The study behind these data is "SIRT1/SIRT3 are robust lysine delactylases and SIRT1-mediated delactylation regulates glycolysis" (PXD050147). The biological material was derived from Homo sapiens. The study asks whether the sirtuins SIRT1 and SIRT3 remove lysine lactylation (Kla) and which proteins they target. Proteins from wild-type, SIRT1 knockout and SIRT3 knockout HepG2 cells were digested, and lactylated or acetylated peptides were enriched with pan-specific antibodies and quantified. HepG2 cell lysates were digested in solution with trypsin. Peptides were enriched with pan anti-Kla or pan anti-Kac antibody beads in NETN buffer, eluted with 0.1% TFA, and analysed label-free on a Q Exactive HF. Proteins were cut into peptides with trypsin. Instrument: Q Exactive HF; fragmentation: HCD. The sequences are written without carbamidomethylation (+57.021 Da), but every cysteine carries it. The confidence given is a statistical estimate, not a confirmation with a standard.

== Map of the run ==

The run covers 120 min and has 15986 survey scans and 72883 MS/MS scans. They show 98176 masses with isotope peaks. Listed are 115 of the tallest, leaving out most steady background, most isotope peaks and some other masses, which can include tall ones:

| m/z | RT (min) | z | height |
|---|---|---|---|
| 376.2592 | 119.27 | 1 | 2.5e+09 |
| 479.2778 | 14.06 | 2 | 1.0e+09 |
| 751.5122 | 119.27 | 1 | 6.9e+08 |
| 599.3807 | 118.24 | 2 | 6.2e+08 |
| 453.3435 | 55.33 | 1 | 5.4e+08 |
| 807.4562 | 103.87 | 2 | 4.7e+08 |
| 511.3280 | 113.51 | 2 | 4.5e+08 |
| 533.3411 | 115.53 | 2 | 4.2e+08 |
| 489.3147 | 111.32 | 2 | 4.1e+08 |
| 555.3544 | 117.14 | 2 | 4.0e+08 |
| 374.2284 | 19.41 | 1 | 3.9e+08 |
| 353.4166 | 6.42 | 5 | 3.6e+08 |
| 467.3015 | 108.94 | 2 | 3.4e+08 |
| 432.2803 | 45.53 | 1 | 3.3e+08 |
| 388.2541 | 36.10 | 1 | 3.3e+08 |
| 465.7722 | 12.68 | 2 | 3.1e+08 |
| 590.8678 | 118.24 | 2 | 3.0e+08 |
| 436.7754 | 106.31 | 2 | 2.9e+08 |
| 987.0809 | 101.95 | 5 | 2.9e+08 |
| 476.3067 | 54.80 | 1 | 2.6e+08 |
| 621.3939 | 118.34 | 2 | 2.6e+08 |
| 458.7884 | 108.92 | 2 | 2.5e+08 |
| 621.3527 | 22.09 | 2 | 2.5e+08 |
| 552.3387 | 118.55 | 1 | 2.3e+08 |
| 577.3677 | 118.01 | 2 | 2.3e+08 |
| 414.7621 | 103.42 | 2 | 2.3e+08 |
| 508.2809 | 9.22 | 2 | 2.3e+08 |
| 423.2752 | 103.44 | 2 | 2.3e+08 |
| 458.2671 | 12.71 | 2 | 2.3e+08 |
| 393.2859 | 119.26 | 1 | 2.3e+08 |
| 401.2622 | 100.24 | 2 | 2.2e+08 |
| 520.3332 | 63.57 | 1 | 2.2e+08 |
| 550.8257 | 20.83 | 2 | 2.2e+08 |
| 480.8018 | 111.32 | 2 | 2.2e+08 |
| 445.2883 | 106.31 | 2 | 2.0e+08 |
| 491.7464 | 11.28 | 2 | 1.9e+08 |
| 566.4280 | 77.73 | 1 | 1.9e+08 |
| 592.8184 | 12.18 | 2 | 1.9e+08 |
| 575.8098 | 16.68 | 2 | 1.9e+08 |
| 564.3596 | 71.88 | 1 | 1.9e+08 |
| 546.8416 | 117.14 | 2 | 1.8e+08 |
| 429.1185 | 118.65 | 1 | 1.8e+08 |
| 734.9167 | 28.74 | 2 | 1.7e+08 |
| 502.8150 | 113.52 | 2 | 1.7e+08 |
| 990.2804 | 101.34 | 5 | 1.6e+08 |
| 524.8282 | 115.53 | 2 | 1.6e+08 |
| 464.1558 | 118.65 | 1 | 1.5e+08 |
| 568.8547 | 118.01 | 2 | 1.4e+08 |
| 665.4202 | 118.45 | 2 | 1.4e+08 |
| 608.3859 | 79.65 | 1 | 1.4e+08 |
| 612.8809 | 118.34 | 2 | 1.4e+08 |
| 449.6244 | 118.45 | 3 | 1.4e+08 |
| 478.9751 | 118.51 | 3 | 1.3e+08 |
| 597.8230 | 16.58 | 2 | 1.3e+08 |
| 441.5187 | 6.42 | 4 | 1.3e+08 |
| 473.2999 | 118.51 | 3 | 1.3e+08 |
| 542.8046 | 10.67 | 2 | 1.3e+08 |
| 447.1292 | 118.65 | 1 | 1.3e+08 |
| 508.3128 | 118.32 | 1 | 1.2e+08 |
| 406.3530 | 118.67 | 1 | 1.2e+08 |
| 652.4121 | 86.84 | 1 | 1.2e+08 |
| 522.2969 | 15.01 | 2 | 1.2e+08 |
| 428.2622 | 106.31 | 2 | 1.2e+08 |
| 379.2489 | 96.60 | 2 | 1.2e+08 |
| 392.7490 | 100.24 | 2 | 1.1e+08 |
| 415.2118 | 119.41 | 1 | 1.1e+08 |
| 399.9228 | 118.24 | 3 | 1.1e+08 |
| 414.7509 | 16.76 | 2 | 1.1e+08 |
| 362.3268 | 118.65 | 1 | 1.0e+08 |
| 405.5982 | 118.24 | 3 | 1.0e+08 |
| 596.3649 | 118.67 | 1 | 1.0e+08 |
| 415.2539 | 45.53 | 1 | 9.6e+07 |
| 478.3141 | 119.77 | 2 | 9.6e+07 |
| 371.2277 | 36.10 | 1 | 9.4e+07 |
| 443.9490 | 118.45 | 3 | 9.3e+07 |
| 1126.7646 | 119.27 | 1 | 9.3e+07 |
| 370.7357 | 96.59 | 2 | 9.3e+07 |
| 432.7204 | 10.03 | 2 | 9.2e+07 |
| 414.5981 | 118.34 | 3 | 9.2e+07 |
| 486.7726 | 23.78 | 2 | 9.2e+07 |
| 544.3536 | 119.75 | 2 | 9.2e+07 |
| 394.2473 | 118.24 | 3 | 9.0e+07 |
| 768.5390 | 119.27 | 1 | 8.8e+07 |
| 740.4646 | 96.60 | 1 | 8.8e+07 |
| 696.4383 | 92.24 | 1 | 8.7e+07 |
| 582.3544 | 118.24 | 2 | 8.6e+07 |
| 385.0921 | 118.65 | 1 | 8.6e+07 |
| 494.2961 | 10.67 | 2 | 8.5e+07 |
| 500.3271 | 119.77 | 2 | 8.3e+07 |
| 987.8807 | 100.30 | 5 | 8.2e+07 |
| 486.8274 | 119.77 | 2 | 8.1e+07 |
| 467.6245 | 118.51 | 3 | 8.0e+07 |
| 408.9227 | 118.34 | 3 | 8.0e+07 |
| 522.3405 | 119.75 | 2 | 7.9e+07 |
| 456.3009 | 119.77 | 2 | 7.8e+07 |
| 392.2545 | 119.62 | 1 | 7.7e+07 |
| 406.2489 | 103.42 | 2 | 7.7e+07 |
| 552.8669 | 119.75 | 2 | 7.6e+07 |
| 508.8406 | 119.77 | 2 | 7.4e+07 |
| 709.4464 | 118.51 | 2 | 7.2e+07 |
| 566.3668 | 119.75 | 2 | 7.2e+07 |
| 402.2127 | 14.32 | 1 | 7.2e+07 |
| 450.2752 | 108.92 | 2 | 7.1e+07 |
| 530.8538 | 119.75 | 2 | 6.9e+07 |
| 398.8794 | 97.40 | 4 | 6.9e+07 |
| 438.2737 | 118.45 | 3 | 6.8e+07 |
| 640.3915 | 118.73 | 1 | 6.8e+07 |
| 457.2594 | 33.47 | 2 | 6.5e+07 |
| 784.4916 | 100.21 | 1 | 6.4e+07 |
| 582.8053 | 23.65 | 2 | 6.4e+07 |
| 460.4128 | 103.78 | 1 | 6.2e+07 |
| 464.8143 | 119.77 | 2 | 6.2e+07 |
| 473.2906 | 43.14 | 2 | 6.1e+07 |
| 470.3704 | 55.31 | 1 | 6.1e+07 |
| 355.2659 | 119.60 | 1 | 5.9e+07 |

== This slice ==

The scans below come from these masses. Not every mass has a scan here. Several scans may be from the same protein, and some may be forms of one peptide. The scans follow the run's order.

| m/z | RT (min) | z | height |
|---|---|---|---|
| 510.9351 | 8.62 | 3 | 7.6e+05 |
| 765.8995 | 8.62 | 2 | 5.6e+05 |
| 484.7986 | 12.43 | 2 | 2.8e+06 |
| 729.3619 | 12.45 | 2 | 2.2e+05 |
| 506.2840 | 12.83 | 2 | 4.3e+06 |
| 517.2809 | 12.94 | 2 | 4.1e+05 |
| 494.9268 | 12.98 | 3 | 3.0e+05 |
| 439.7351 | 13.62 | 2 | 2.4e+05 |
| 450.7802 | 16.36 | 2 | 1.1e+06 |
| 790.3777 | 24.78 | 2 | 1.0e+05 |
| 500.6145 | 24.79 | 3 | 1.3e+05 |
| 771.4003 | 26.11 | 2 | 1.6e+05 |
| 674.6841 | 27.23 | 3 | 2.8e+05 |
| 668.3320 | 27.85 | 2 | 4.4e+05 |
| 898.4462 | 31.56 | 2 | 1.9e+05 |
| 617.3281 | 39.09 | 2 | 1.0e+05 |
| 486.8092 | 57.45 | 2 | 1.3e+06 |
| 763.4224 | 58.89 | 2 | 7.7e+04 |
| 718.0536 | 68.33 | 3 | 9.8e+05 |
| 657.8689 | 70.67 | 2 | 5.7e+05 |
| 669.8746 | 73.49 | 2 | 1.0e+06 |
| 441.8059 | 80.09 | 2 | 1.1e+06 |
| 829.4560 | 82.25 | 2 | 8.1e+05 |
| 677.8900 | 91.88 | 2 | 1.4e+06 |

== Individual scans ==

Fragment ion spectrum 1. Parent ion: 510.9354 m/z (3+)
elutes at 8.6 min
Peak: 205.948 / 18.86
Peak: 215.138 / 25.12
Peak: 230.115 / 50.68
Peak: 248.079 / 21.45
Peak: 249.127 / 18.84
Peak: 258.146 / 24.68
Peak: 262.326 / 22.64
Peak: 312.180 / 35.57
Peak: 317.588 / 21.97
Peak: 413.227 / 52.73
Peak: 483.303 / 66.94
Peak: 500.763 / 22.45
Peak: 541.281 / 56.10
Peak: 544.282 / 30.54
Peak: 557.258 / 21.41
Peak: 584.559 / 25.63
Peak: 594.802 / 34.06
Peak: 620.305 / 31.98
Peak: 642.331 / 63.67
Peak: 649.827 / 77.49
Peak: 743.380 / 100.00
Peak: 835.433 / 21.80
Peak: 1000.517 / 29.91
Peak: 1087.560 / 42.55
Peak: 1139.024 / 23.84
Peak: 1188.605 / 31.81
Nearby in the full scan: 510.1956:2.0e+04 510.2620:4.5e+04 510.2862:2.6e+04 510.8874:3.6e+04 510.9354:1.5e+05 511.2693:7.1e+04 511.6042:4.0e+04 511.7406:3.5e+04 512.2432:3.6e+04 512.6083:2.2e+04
Sequences that fit:
1. LTQTSGK[Lactyl]TTQTHR, probability 0.75
Annotated peaks:
312.180	y(2)
413.227	y(3)
541.281	y(4)
642.331	y(5)
743.380	y(6)
1000.517	y(8)
500.763	y(8)^2
1087.560	y(9)
544.282	y(9)^2
1188.605	y(10)
594.802	y(10)^2
215.138	b(2)
649.827	y(11)-H2O^2
230.115	int TQ
258.146	int GK[Lactyl]

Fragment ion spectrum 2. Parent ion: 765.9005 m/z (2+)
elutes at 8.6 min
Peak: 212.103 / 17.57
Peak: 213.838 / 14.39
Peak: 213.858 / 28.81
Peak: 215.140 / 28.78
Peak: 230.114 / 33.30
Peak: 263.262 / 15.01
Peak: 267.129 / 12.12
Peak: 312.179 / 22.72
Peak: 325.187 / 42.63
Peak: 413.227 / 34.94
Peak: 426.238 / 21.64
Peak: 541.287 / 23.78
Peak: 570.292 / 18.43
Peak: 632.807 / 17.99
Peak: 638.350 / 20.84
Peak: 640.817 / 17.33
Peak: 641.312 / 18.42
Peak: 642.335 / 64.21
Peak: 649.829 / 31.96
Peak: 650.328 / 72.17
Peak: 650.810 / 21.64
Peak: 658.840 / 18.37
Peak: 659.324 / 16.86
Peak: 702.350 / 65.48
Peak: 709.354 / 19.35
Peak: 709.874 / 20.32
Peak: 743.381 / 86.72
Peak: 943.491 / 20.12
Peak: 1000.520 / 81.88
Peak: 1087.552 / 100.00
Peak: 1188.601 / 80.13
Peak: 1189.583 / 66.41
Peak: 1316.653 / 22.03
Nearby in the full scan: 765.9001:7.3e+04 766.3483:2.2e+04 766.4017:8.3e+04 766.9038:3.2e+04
Sequences that fit:
1. LTQTSGK[Lactyl]TTQTHR, probability 0.75
Annotated peaks:
312.179	y(2)
413.227	y(3)
541.287	y(4)
642.335	y(5)
743.381	y(6)
943.491	y(7)
1000.520	y(8)
1087.552	y(9)
1188.601	y(10)
1316.653	y(11)
658.840	y(11)^2
709.354	y(12)^2
215.140	b(2)
649.829	y(11)-H2O^2
325.187	b(3)-H2O
426.238	b(4)-H2O
570.292	b(6)-H2O
212.103	int TQ-H2O
230.114	int TQ

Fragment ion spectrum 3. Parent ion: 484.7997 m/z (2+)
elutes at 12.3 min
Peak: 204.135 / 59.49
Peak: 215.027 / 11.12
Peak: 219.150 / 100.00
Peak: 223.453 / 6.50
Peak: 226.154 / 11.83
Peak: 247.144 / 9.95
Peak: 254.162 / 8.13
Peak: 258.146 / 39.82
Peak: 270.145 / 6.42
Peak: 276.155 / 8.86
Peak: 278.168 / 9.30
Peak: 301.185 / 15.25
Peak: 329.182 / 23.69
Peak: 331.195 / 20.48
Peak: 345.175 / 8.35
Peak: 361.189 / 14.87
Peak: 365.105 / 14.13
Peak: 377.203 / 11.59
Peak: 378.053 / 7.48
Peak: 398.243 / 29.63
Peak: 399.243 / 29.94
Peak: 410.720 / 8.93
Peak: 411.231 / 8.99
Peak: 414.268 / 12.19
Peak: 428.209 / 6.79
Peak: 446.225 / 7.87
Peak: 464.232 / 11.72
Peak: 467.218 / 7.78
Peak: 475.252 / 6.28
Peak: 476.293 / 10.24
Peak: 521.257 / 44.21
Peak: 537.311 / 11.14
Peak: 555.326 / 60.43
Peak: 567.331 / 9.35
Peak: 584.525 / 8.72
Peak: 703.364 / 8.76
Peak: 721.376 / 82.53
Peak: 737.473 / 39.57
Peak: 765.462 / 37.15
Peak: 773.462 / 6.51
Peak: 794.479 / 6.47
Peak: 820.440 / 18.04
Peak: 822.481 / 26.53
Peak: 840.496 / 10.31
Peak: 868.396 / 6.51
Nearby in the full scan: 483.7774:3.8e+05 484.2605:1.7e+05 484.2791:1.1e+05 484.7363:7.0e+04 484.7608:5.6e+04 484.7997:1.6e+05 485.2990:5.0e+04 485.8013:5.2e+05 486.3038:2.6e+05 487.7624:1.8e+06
Sequences that fit:
1. RPK[Lactyl]TPLGK, probability 0.75
Annotated peaks:
204.135	y(2)
414.268	y(4)
254.162	b(2)
555.326	b(4)
278.168	b(4)^2
765.462	b(6)
822.481	b(7)
794.479	y(7)-H2O
537.311	b(4)-H2O
737.473	a(6)

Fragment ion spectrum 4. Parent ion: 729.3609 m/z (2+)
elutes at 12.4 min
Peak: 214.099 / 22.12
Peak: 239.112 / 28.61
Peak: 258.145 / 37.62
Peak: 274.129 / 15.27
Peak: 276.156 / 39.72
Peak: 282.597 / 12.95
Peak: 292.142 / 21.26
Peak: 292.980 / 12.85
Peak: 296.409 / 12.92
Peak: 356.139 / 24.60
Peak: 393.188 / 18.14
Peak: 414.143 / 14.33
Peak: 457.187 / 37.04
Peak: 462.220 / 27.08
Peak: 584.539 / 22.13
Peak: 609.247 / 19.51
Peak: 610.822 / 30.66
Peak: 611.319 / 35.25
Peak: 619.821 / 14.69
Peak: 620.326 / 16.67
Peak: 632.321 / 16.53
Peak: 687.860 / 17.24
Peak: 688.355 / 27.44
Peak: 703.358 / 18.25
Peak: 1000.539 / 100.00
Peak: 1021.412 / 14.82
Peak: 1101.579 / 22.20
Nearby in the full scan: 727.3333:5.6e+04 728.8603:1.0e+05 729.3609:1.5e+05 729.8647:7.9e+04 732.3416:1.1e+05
Sequences that fit:
1. AM[Oxidation]HTPK[Lactyl]AAVGEEK selected as M+1, probability 0.90
Annotated peaks:
276.156	y(2)
462.220	y(4)
632.321	y(6)
703.358	y(7)
1000.539	y(9)
1101.579	y(10)
619.821	y(11)^2
356.139	b(3)
457.187	b(4)
258.145	y(2)-H2O
610.822	y(11)-H2O^2
292.142	b(3)-CH4SO
393.188	b(4)-CH4SO
239.112	int HT
611.319	y(11)-H2O^2 13C
620.326	y(11)^2 13C

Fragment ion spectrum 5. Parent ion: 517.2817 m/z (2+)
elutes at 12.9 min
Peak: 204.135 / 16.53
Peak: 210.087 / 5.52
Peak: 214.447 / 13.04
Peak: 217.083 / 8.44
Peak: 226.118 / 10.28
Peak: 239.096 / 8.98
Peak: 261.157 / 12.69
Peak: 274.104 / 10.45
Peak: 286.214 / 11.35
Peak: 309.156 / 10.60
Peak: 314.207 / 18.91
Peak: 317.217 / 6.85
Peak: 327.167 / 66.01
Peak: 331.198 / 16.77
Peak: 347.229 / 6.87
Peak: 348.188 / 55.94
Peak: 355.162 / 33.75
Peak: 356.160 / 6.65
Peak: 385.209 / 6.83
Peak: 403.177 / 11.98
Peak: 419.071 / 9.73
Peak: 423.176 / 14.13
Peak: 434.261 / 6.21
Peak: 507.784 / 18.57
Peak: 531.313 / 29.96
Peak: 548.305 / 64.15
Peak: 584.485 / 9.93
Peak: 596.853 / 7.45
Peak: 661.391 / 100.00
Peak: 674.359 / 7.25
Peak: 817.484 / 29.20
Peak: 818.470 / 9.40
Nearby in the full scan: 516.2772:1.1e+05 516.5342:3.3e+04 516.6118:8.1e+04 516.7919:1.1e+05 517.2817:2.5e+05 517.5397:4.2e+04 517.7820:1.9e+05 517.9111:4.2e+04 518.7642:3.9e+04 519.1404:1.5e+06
Sequences that fit:
1. ESGVLK[Lactyl]SNK, probability 0.90
Annotated peaks:
261.157	y(2)
348.188	y(3)
548.305	y(4)
661.391	y(5)
331.198	y(5)^2
817.484	y(7)
217.083	b(2)
274.104	b(3)
355.162	b(4)-H2O
286.214	int LK[Lactyl]-CO
314.207	int LK[Lactyl]

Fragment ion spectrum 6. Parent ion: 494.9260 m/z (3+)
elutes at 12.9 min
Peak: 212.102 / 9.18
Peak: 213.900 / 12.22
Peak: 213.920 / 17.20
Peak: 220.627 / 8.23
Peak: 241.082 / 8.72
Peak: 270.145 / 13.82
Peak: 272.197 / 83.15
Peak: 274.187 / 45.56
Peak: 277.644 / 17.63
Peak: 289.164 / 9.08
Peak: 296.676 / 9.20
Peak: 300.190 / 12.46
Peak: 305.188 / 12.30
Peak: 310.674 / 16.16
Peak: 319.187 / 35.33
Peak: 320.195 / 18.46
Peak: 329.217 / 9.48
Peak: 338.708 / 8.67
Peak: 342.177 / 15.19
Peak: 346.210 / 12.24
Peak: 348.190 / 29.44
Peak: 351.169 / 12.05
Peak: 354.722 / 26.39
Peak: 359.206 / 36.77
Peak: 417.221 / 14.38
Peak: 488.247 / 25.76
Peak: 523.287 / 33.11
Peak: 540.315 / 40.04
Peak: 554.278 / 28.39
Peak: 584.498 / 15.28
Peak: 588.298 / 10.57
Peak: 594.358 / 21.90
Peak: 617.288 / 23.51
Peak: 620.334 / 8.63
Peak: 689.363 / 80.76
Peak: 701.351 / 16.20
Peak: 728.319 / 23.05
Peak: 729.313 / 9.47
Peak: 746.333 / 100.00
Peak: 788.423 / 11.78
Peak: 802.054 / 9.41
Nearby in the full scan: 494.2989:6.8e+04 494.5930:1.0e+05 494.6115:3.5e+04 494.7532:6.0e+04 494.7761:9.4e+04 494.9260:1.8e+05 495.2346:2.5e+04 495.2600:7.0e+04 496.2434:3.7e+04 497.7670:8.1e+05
Sequences that fit:
1. K[Lactyl]KPNPVEEEPSR selected as M+1, probability 0.65
2. KK[Lactyl]PNPVEEEPSR selected as M+1, probability 0.10
Annotated peaks (first sequence):
359.206	y(3)
488.247	y(4)
617.288	y(5)
746.333	y(6)
329.217	b(2)
540.315	b(4)
319.187	b(5)^2
342.177	y(3)-NH3
728.319	y(6)-H2O
523.287	b(4)-NH3
310.674	b(5)-NH3^2

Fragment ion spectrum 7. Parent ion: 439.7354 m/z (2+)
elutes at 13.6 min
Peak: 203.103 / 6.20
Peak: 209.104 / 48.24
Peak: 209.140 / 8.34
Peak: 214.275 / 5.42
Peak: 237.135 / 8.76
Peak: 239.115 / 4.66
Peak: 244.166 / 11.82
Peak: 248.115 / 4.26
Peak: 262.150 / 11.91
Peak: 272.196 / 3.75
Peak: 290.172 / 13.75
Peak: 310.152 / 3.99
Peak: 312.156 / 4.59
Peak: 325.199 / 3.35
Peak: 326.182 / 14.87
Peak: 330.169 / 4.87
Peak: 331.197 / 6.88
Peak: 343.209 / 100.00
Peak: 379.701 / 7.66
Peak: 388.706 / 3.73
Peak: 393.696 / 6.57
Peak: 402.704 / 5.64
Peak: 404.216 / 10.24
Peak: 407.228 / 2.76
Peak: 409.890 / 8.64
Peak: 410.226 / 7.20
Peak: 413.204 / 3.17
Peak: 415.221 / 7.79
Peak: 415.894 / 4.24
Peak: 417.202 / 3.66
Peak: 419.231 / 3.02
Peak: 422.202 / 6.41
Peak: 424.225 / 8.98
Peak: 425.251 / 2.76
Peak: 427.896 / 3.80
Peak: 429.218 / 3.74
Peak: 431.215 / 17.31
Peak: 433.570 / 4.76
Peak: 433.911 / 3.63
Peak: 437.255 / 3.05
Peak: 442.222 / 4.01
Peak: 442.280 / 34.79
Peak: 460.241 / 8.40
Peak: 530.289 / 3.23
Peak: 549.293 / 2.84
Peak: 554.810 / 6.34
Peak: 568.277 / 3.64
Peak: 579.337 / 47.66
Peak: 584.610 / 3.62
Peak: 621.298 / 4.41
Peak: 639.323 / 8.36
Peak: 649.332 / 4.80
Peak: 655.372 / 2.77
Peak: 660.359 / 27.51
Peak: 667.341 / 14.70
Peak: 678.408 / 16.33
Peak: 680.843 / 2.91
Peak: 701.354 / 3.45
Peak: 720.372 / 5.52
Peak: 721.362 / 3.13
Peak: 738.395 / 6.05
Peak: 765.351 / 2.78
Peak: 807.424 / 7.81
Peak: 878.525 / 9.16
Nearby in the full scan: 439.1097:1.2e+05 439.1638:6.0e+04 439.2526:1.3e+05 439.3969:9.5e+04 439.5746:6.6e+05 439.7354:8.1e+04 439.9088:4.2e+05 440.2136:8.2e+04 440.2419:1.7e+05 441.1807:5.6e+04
Sequences that fit:
1. AFK[Lactyl]ESPK, probability 0.90
Annotated peaks:
244.166	y(2)
331.197	y(3)
460.241	y(4)
660.359	y(5)
807.424	y(6)
404.216	y(6)^2
419.231	b(3)
431.215	prec-NH3^2

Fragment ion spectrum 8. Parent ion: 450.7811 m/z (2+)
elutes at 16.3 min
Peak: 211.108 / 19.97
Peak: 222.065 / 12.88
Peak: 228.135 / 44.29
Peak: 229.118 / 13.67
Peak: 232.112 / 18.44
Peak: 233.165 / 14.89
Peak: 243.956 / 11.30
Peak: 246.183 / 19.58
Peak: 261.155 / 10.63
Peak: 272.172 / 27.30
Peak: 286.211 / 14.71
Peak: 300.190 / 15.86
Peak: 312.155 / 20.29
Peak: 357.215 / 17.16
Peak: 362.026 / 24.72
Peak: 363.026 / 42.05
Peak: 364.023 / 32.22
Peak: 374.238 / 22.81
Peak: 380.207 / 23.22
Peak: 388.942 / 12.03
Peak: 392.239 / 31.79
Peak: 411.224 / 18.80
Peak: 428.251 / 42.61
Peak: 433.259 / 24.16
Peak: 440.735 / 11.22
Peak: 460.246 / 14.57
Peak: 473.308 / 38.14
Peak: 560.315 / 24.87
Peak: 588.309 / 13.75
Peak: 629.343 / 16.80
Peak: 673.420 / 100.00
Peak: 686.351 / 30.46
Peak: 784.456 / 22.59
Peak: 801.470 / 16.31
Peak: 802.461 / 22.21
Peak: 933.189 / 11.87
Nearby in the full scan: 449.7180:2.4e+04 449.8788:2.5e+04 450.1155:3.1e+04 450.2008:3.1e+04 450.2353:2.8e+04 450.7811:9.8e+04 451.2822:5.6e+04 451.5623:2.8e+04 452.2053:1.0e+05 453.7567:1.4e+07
Sequences that fit:
1. VQK[Lactyl]VQVK, probability 0.90
Annotated peaks:
246.183	y(2)
374.238	y(3)
473.308	y(4)
673.420	y(5)
801.470	y(6)
228.135	b(2)
428.251	b(3)
357.215	y(3)-NH3
784.456	y(6)-NH3
211.108	b(2)-NH3
411.224	b(3)-NH3
300.190	int K[Lactyl]V

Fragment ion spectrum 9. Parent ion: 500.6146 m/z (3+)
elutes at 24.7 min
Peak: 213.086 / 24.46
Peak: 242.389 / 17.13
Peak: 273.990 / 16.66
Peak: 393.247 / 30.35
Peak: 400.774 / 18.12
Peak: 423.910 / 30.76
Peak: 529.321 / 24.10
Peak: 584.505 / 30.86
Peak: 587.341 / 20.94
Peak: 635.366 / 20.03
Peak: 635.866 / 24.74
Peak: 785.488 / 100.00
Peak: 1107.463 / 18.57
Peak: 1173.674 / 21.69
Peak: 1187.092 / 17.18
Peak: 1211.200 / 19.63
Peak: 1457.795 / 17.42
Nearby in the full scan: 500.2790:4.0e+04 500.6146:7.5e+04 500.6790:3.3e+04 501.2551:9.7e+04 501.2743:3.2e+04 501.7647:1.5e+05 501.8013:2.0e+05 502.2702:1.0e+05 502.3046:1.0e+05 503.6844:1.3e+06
Sequences that fit:
1. QTPDSGKPLK[Lactyl]ISR selected as M+1, probability 0.40
Annotated peaks:
785.488	y(6)
393.247	y(6)^2
529.321	y(9)^2
635.366	y(11)^2
423.910	y(11)^3
213.086	b(2)-NH3
635.866	y(11)^2 13C

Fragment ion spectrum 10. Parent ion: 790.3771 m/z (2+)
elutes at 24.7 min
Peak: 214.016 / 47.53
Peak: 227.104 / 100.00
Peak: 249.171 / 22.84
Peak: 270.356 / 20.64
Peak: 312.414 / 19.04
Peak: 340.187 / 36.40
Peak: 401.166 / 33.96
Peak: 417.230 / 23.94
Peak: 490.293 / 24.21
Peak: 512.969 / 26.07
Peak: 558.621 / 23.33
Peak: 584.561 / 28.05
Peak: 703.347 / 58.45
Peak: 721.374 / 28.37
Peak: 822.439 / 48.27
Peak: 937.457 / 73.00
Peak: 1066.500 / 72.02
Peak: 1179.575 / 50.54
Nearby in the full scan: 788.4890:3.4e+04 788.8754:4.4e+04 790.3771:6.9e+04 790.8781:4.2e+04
Sequences that fit:
1. SSPELEDTATSSK[Lactyl]R, probability 0.35
Annotated peaks:
721.374	y(6)
822.439	y(7)
937.457	y(8)
1066.500	y(9)
1179.575	y(10)
703.347	y(12)^2
401.166	b(4)
227.104	int PE
340.187	int PEL

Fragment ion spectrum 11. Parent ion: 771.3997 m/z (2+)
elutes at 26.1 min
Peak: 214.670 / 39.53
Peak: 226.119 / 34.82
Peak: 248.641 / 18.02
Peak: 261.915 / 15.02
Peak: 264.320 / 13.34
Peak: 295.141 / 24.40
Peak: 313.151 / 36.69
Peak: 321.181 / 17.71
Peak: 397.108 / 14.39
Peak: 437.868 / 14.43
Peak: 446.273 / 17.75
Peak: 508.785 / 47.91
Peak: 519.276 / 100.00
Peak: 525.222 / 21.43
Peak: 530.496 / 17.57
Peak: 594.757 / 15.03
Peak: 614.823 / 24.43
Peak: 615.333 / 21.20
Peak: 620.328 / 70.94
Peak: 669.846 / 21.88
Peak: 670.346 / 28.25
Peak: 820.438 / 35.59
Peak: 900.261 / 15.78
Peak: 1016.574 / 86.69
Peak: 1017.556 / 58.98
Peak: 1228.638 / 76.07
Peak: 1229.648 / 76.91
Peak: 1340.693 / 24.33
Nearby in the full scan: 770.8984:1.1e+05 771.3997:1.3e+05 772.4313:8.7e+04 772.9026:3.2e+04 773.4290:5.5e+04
Sequences that fit:
1. SPQPDPVK[Lactyl]TPTSSK selected as M+1, probability 0.40
Annotated peaks:
321.181	y(3)
519.276	y(5)
620.328	y(6)
820.438	y(7)
1016.574	y(9)
508.785	y(9)^2
1228.638	y(11)
614.823	y(11)^2
313.151	b(3)
525.222	b(5)
669.846	y(12)-H2O^2
670.346	y(12)-NH3^2
295.141	b(3)-H2O
226.119	int PQ
1229.648	y(11) 13C

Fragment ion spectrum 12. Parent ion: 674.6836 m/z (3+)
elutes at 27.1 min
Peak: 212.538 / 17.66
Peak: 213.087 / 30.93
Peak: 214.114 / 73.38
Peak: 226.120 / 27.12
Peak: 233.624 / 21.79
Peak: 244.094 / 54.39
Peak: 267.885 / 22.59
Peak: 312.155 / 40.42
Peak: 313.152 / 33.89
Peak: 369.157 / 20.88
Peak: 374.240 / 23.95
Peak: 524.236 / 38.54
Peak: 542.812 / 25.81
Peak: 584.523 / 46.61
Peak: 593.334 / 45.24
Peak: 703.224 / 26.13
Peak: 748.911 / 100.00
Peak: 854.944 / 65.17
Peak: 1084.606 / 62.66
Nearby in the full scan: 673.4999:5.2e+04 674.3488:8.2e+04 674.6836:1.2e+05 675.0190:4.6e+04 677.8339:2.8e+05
Sequences that fit:
1. SPQPDPVDTPASTK[Lactyl]QRPK selected as M+1, probability 0.35
Annotated peaks:
1084.606	y(9)
542.812	y(9)^2
593.334	y(10)^2
748.911	y(13)^2
854.944	y(15)^2
313.152	b(3)
213.087	int PD
226.120	int PQ
312.155	int DPV
524.236	int PDPVD

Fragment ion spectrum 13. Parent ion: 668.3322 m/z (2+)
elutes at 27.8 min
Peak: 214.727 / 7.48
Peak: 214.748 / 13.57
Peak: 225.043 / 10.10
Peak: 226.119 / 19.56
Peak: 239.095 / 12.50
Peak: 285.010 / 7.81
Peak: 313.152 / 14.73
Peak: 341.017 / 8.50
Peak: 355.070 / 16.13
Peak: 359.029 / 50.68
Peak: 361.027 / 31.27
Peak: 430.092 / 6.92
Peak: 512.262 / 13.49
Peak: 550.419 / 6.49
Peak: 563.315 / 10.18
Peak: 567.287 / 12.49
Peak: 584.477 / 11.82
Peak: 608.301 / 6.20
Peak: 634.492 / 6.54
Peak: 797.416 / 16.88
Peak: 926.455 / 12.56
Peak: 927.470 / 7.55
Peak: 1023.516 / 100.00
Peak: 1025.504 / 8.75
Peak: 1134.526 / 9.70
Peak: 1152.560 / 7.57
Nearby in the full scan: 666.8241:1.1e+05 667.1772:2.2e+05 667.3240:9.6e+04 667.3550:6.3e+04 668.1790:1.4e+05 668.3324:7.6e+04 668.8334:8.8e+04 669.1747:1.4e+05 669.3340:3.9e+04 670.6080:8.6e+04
Sequences that fit:
1. SPQPESFK[Lactyl]TSR, probability 0.35
Annotated peaks:
563.315	y(4)
797.416	y(6)
926.455	y(7)
1023.516	y(8)
512.262	y(8)^2
313.152	b(3)
567.287	y(9)-H2O^2
226.119	int PQ

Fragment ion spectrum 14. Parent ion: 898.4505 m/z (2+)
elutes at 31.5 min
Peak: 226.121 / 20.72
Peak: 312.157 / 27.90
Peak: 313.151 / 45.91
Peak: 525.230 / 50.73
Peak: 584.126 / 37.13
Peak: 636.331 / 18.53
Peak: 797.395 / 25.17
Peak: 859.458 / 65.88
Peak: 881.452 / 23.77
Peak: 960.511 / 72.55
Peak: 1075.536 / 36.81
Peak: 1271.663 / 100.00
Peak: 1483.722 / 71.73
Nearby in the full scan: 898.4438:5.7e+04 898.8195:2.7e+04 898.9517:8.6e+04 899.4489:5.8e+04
Sequences that fit:
1. SPQPDPVDTPASTK[Lactyl]QR, probability 0.40
Annotated peaks:
859.458	y(7)
960.511	y(8)
1075.536	y(9)
1271.663	y(11)
636.331	y(11)^2
1483.722	y(13)
313.151	b(3)
525.230	b(5)
797.395	y(14)-H2O^2
312.157	int DPV

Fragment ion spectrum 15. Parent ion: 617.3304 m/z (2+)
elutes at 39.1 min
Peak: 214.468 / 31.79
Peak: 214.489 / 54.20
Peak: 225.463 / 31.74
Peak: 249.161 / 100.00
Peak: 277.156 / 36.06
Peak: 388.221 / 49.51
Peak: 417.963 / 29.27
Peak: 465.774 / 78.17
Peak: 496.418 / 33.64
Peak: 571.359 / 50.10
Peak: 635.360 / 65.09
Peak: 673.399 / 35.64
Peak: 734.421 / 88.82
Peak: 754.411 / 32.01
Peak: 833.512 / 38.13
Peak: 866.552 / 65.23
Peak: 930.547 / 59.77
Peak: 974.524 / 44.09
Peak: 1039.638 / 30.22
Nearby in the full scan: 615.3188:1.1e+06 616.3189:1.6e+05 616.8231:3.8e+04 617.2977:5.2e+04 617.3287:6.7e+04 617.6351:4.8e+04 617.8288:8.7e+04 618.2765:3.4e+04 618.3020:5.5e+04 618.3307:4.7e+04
Sequences that fit:
1. SSEPVVIM[Oxidation]K[Lactyl]R, probability 0.40
Annotated peaks:
635.360	y(4)
734.421	y(5)
930.547	y(7)
465.774	y(7)^2
571.359	y(4)-CH4SO

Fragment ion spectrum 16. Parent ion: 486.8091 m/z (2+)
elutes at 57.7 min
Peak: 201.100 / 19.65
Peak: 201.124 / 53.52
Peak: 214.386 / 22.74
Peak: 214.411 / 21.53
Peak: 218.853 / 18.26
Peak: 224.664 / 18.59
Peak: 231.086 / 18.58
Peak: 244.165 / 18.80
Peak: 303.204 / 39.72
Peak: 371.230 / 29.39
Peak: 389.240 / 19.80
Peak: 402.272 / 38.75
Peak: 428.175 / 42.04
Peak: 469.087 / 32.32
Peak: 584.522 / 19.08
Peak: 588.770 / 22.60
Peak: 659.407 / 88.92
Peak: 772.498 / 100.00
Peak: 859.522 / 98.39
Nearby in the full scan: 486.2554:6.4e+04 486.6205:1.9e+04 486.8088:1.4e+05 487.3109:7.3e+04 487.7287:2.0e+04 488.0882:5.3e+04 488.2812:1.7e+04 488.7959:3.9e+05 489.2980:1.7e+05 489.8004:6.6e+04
Sequences that fit:
1. ISLGK[Lactyl]VGVK, probability 0.75
Annotated peaks:
303.204	y(3)
402.272	y(4)
659.407	y(6)
772.498	y(7)
859.522	y(8)
201.124	b(2)
371.230	b(4)

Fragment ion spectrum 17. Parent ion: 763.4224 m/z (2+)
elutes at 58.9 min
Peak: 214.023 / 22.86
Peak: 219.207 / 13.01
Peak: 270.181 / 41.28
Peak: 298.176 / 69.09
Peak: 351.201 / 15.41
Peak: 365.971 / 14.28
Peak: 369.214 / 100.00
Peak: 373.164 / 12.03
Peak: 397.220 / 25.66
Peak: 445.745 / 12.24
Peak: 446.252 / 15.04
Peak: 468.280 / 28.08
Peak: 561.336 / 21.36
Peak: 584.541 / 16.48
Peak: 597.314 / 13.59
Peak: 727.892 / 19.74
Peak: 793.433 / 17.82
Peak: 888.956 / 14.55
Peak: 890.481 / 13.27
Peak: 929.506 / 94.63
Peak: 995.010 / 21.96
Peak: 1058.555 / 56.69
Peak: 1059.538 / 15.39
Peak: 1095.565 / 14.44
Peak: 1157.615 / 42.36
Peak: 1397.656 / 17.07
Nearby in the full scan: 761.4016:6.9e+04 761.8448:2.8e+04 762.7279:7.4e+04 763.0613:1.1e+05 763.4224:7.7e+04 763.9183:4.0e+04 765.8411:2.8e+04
Sequences that fit:
1. APK[Lactyl]VEPVGDVVSTR, probability 0.40
Annotated peaks:
561.336	y(5)
929.506	y(9)
1058.555	y(10)
1157.615	y(11)
727.892	y(13)^2
369.214	b(3)
468.280	b(4)
597.314	b(5)
793.433	b(7)
397.220	b(7)^2
351.201	b(3)-H2O
270.181	int PK[Lactyl]-CO
298.176	int PK[Lactyl]

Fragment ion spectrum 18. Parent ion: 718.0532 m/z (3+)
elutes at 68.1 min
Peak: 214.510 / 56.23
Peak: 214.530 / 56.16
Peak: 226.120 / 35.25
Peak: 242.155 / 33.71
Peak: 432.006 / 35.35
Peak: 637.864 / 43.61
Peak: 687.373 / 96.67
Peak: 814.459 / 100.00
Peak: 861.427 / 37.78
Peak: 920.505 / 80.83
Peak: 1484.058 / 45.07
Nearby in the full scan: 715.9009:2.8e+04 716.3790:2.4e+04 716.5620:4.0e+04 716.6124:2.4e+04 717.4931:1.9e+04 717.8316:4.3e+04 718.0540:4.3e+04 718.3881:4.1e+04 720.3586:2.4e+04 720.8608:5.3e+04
Sequences that fit:
1. SPQPDPVGTPTIFKPQSK[Lactyl]R, probability 0.35
Annotated peaks:
687.373	y(5)
814.459	y(14)^2
920.505	y(16)^2
226.120	int PQ

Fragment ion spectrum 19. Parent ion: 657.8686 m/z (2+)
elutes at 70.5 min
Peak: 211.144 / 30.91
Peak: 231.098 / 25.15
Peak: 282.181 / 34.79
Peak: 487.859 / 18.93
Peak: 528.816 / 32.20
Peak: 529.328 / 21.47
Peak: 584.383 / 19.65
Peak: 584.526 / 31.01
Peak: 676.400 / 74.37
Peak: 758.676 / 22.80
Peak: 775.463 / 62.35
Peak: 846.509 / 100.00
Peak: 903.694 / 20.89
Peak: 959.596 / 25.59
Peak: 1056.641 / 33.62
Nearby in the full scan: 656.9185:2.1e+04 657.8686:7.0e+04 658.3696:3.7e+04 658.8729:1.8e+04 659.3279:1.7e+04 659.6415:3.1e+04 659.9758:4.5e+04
Sequences that fit:
1. EEPLAVSK[Lactyl]LTR, probability 0.70
Annotated peaks:
676.400	y(5)
775.463	y(6)
846.509	y(7)
959.596	y(8)
1056.641	y(9)
528.816	y(9)^2
231.098	a(2)
211.144	int PL
282.181	int PLA

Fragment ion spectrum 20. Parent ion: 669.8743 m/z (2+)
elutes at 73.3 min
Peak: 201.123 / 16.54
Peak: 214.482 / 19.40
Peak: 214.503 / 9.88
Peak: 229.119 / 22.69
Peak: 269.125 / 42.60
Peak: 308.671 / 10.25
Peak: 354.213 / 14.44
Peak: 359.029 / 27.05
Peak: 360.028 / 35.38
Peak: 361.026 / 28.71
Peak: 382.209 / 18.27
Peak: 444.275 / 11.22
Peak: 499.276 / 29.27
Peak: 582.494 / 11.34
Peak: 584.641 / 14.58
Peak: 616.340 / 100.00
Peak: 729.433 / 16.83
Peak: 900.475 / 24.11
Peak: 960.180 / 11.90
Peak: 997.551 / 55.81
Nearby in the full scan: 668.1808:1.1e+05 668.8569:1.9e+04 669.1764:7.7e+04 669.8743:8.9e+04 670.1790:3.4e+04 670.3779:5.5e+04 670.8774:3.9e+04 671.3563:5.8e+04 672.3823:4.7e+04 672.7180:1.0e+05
Sequences that fit:
1. LDLPGNLPGSK[Lactyl]R, probability 0.40
Annotated peaks:
616.340	y(5)
729.433	y(6)
900.475	y(8)
997.551	y(9)
499.276	y(9)^2
229.119	b(2)
201.123	a(2)
269.125	int PGN
382.209	int LPGN

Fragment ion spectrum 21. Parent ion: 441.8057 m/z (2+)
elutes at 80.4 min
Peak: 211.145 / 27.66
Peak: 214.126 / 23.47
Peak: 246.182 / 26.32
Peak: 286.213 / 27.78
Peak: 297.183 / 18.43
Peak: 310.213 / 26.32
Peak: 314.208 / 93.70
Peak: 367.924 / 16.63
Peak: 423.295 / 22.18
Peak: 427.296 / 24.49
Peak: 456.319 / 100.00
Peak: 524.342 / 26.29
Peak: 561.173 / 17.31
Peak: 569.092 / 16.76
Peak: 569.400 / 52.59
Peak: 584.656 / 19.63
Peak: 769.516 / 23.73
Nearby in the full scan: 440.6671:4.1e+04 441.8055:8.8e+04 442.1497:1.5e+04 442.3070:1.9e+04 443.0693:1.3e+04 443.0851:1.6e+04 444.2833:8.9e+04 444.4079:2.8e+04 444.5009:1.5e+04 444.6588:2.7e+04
Sequences that fit:
1. LK[Lactyl]IPLVK, probability 0.75
Annotated peaks:
246.182	y(2)
456.319	y(4)
569.400	y(5)
769.516	y(6)
314.208	b(2)
427.296	b(3)
524.342	b(4)
297.183	b(2)-NH3
310.213	b(5)-H2O^2
286.213	a(2)
211.145	int IP
423.295	int IPLV

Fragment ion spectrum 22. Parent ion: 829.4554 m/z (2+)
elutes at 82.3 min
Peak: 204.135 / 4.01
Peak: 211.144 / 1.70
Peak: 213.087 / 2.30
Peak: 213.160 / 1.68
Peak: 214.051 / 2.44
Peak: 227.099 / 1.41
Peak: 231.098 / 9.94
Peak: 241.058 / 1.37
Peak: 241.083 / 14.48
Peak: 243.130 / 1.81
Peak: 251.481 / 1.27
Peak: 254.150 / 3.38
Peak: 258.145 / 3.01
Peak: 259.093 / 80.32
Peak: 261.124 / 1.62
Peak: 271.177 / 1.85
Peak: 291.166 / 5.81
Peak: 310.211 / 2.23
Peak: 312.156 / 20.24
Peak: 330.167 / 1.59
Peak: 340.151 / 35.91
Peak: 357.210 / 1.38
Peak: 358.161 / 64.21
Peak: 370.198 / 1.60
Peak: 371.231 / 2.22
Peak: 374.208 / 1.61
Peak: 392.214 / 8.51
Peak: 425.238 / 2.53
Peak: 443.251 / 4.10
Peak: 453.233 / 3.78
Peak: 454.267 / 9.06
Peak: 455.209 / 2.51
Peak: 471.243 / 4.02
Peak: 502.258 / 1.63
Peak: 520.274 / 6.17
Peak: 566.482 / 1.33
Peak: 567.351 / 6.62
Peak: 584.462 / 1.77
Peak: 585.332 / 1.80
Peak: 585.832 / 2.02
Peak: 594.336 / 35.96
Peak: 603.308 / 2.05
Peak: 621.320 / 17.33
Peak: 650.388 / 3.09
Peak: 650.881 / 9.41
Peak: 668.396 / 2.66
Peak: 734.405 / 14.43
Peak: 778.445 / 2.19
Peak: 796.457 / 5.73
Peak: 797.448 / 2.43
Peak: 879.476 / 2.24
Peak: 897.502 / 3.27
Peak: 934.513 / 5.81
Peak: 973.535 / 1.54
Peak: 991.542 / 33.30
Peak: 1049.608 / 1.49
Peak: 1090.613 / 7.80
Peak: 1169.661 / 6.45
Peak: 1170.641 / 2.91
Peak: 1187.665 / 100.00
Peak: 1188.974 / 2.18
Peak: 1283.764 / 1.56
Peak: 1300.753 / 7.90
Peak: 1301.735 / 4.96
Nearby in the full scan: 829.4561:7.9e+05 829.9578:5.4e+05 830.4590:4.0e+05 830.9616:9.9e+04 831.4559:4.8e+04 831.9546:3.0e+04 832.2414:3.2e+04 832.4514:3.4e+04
Sequences that fit:
1. EEVLPVGK[Lactyl]LTQTSGK, probability 0.75
Annotated peaks:
204.135	y(2)
291.166	y(3)
392.214	y(4)
520.274	y(5)
621.320	y(6)
734.405	y(7)
934.513	y(8)
991.542	y(9)
1090.613	y(10)
1187.665	y(11)
594.336	y(11)^2
1300.753	y(12)
650.881	y(12)^2
259.093	b(2)
358.161	b(3)
471.243	b(4)
374.208	y(4)-H2O
502.258	y(5)-H2O
603.308	y(6)-H2O
973.535	y(9)-H2O
1169.661	y(11)-H2O
1170.641	y(11)-NH3
585.332	y(11)-H2O^2
241.083	b(2)-H2O
340.151	b(3)-H2O
453.233	b(4)-H2O
231.098	a(2)
330.167	a(3)
443.251	a(4)
211.144	int LP
213.160	int VL
254.150	int PVG
258.145	int GK[Lactyl]
310.211	int VLP
371.231	int GK[Lactyl]L
454.267	int PVGK[Lactyl]
567.351	int PVGK[Lactyl]L
668.396	int PVGK[Lactyl]LT
585.832	y(11)-H2O^2 13C

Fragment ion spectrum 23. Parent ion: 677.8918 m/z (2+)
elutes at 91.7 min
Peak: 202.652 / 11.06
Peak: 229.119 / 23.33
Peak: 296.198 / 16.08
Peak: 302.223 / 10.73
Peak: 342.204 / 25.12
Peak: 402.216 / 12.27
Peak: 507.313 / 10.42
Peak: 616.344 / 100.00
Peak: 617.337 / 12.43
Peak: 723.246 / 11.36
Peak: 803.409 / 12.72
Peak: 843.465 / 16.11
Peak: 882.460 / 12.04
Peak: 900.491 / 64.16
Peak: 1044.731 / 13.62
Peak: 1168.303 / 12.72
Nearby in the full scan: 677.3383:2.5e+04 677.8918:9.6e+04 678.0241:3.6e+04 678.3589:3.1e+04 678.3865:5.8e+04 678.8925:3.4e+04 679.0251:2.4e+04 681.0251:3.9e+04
Sequences that fit:
1. LDLLGNLPGSK[Lactyl]R, probability 0.40
Annotated peaks:
616.344	y(5)
843.465	y(7)
900.491	y(8)
229.119	b(2)
342.204	b(3)

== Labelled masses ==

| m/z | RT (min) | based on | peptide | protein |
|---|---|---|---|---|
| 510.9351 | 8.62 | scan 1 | LTQTSGK[Lactyl]TTQTHR (uncertain) | MKI67, if the peptide is right |
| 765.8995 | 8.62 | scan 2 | LTQTSGK[Lactyl]TTQTHR (uncertain) | MKI67, if the peptide is right |
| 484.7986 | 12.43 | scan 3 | RPK[Lactyl]TPLGK (uncertain) | MKI67, if the peptide is right |
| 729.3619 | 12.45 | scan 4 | AM[Oxidation]HTPK[Lactyl]AAVGEEK selected as M+1 | MKI67 |
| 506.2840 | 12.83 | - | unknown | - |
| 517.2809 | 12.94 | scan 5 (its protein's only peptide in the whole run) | ESGVLK[Lactyl]SNK | NSMCE1 (rests on one peptide) |
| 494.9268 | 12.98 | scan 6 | K[Lactyl]KPNPVEEEPSR selected as M+1 (uncertain) | MKI67, if the peptide is right |
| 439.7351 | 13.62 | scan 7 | AFK[Lactyl]ESPK | MKI67 |
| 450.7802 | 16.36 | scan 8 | VQK[Lactyl]VQVK | MKI67 |
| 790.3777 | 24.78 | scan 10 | SSPELEDTATSSK[Lactyl]R (only a guess) | MKI67, if the peptide is right |
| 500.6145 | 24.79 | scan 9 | QTPDSGKPLK[Lactyl]ISR selected as M+1 (only a guess) | MKI67, if the peptide is right |
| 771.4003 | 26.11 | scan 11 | SPQPDPVK[Lactyl]TPTSSK selected as M+1 (only a guess) | MKI67, if the peptide is right |
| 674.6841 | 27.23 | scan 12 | SPQPDPVDTPASTK[Lactyl]QRPK selected as M+1 (only a guess) | MKI67, if the peptide is right |
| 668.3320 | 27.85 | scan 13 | SPQPESFK[Lactyl]TSR (only a guess) | MKI67, if the peptide is right |
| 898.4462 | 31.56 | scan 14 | SPQPDPVDTPASTK[Lactyl]QR (only a guess) | MKI67, if the peptide is right |
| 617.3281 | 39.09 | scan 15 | SSEPVVIM[Oxidation]K[Lactyl]R (only a guess) | MKI67, if the peptide is right |
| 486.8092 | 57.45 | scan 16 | ISLGK[Lactyl]VGVK (uncertain) | MKI67, if the peptide is right |
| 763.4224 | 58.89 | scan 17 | APK[Lactyl]VEPVGDVVSTR (only a guess) | MKI67, if the peptide is right |
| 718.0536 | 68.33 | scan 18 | SPQPDPVGTPTIFKPQSK[Lactyl]R (only a guess) | MKI67, if the peptide is right |
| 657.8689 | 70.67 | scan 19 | EEPLAVSK[Lactyl]LTR (uncertain) | MKI67, if the peptide is right |
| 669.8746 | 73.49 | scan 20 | LDLPGNLPGSK[Lactyl]R (only a guess) | MKI67, if the peptide is right |
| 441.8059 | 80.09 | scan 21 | LK[Lactyl]IPLVK (uncertain) | MKI67, if the peptide is right |
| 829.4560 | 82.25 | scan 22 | EEVLPVGK[Lactyl]LTQTSGK (uncertain) | MKI67, if the peptide is right |
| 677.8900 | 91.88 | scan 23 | LDLLGNLPGSK[Lactyl]R (only a guess) | MKI67, if the peptide is right |

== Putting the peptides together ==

- Scans 4, 7 and 8: 3 peptides of Proliferation marker protein Ki-67 (MKI67, P46013). These scans cover residues 1903-1915, 2524-2530 and 2728-2734 of its 3256 residues. Scans 1, 2, 3, 6, 9, 10, 11, 12, 13, 14, 15, 16, 17, 18, 19, 20, 21, 22 and 23 may belong here too.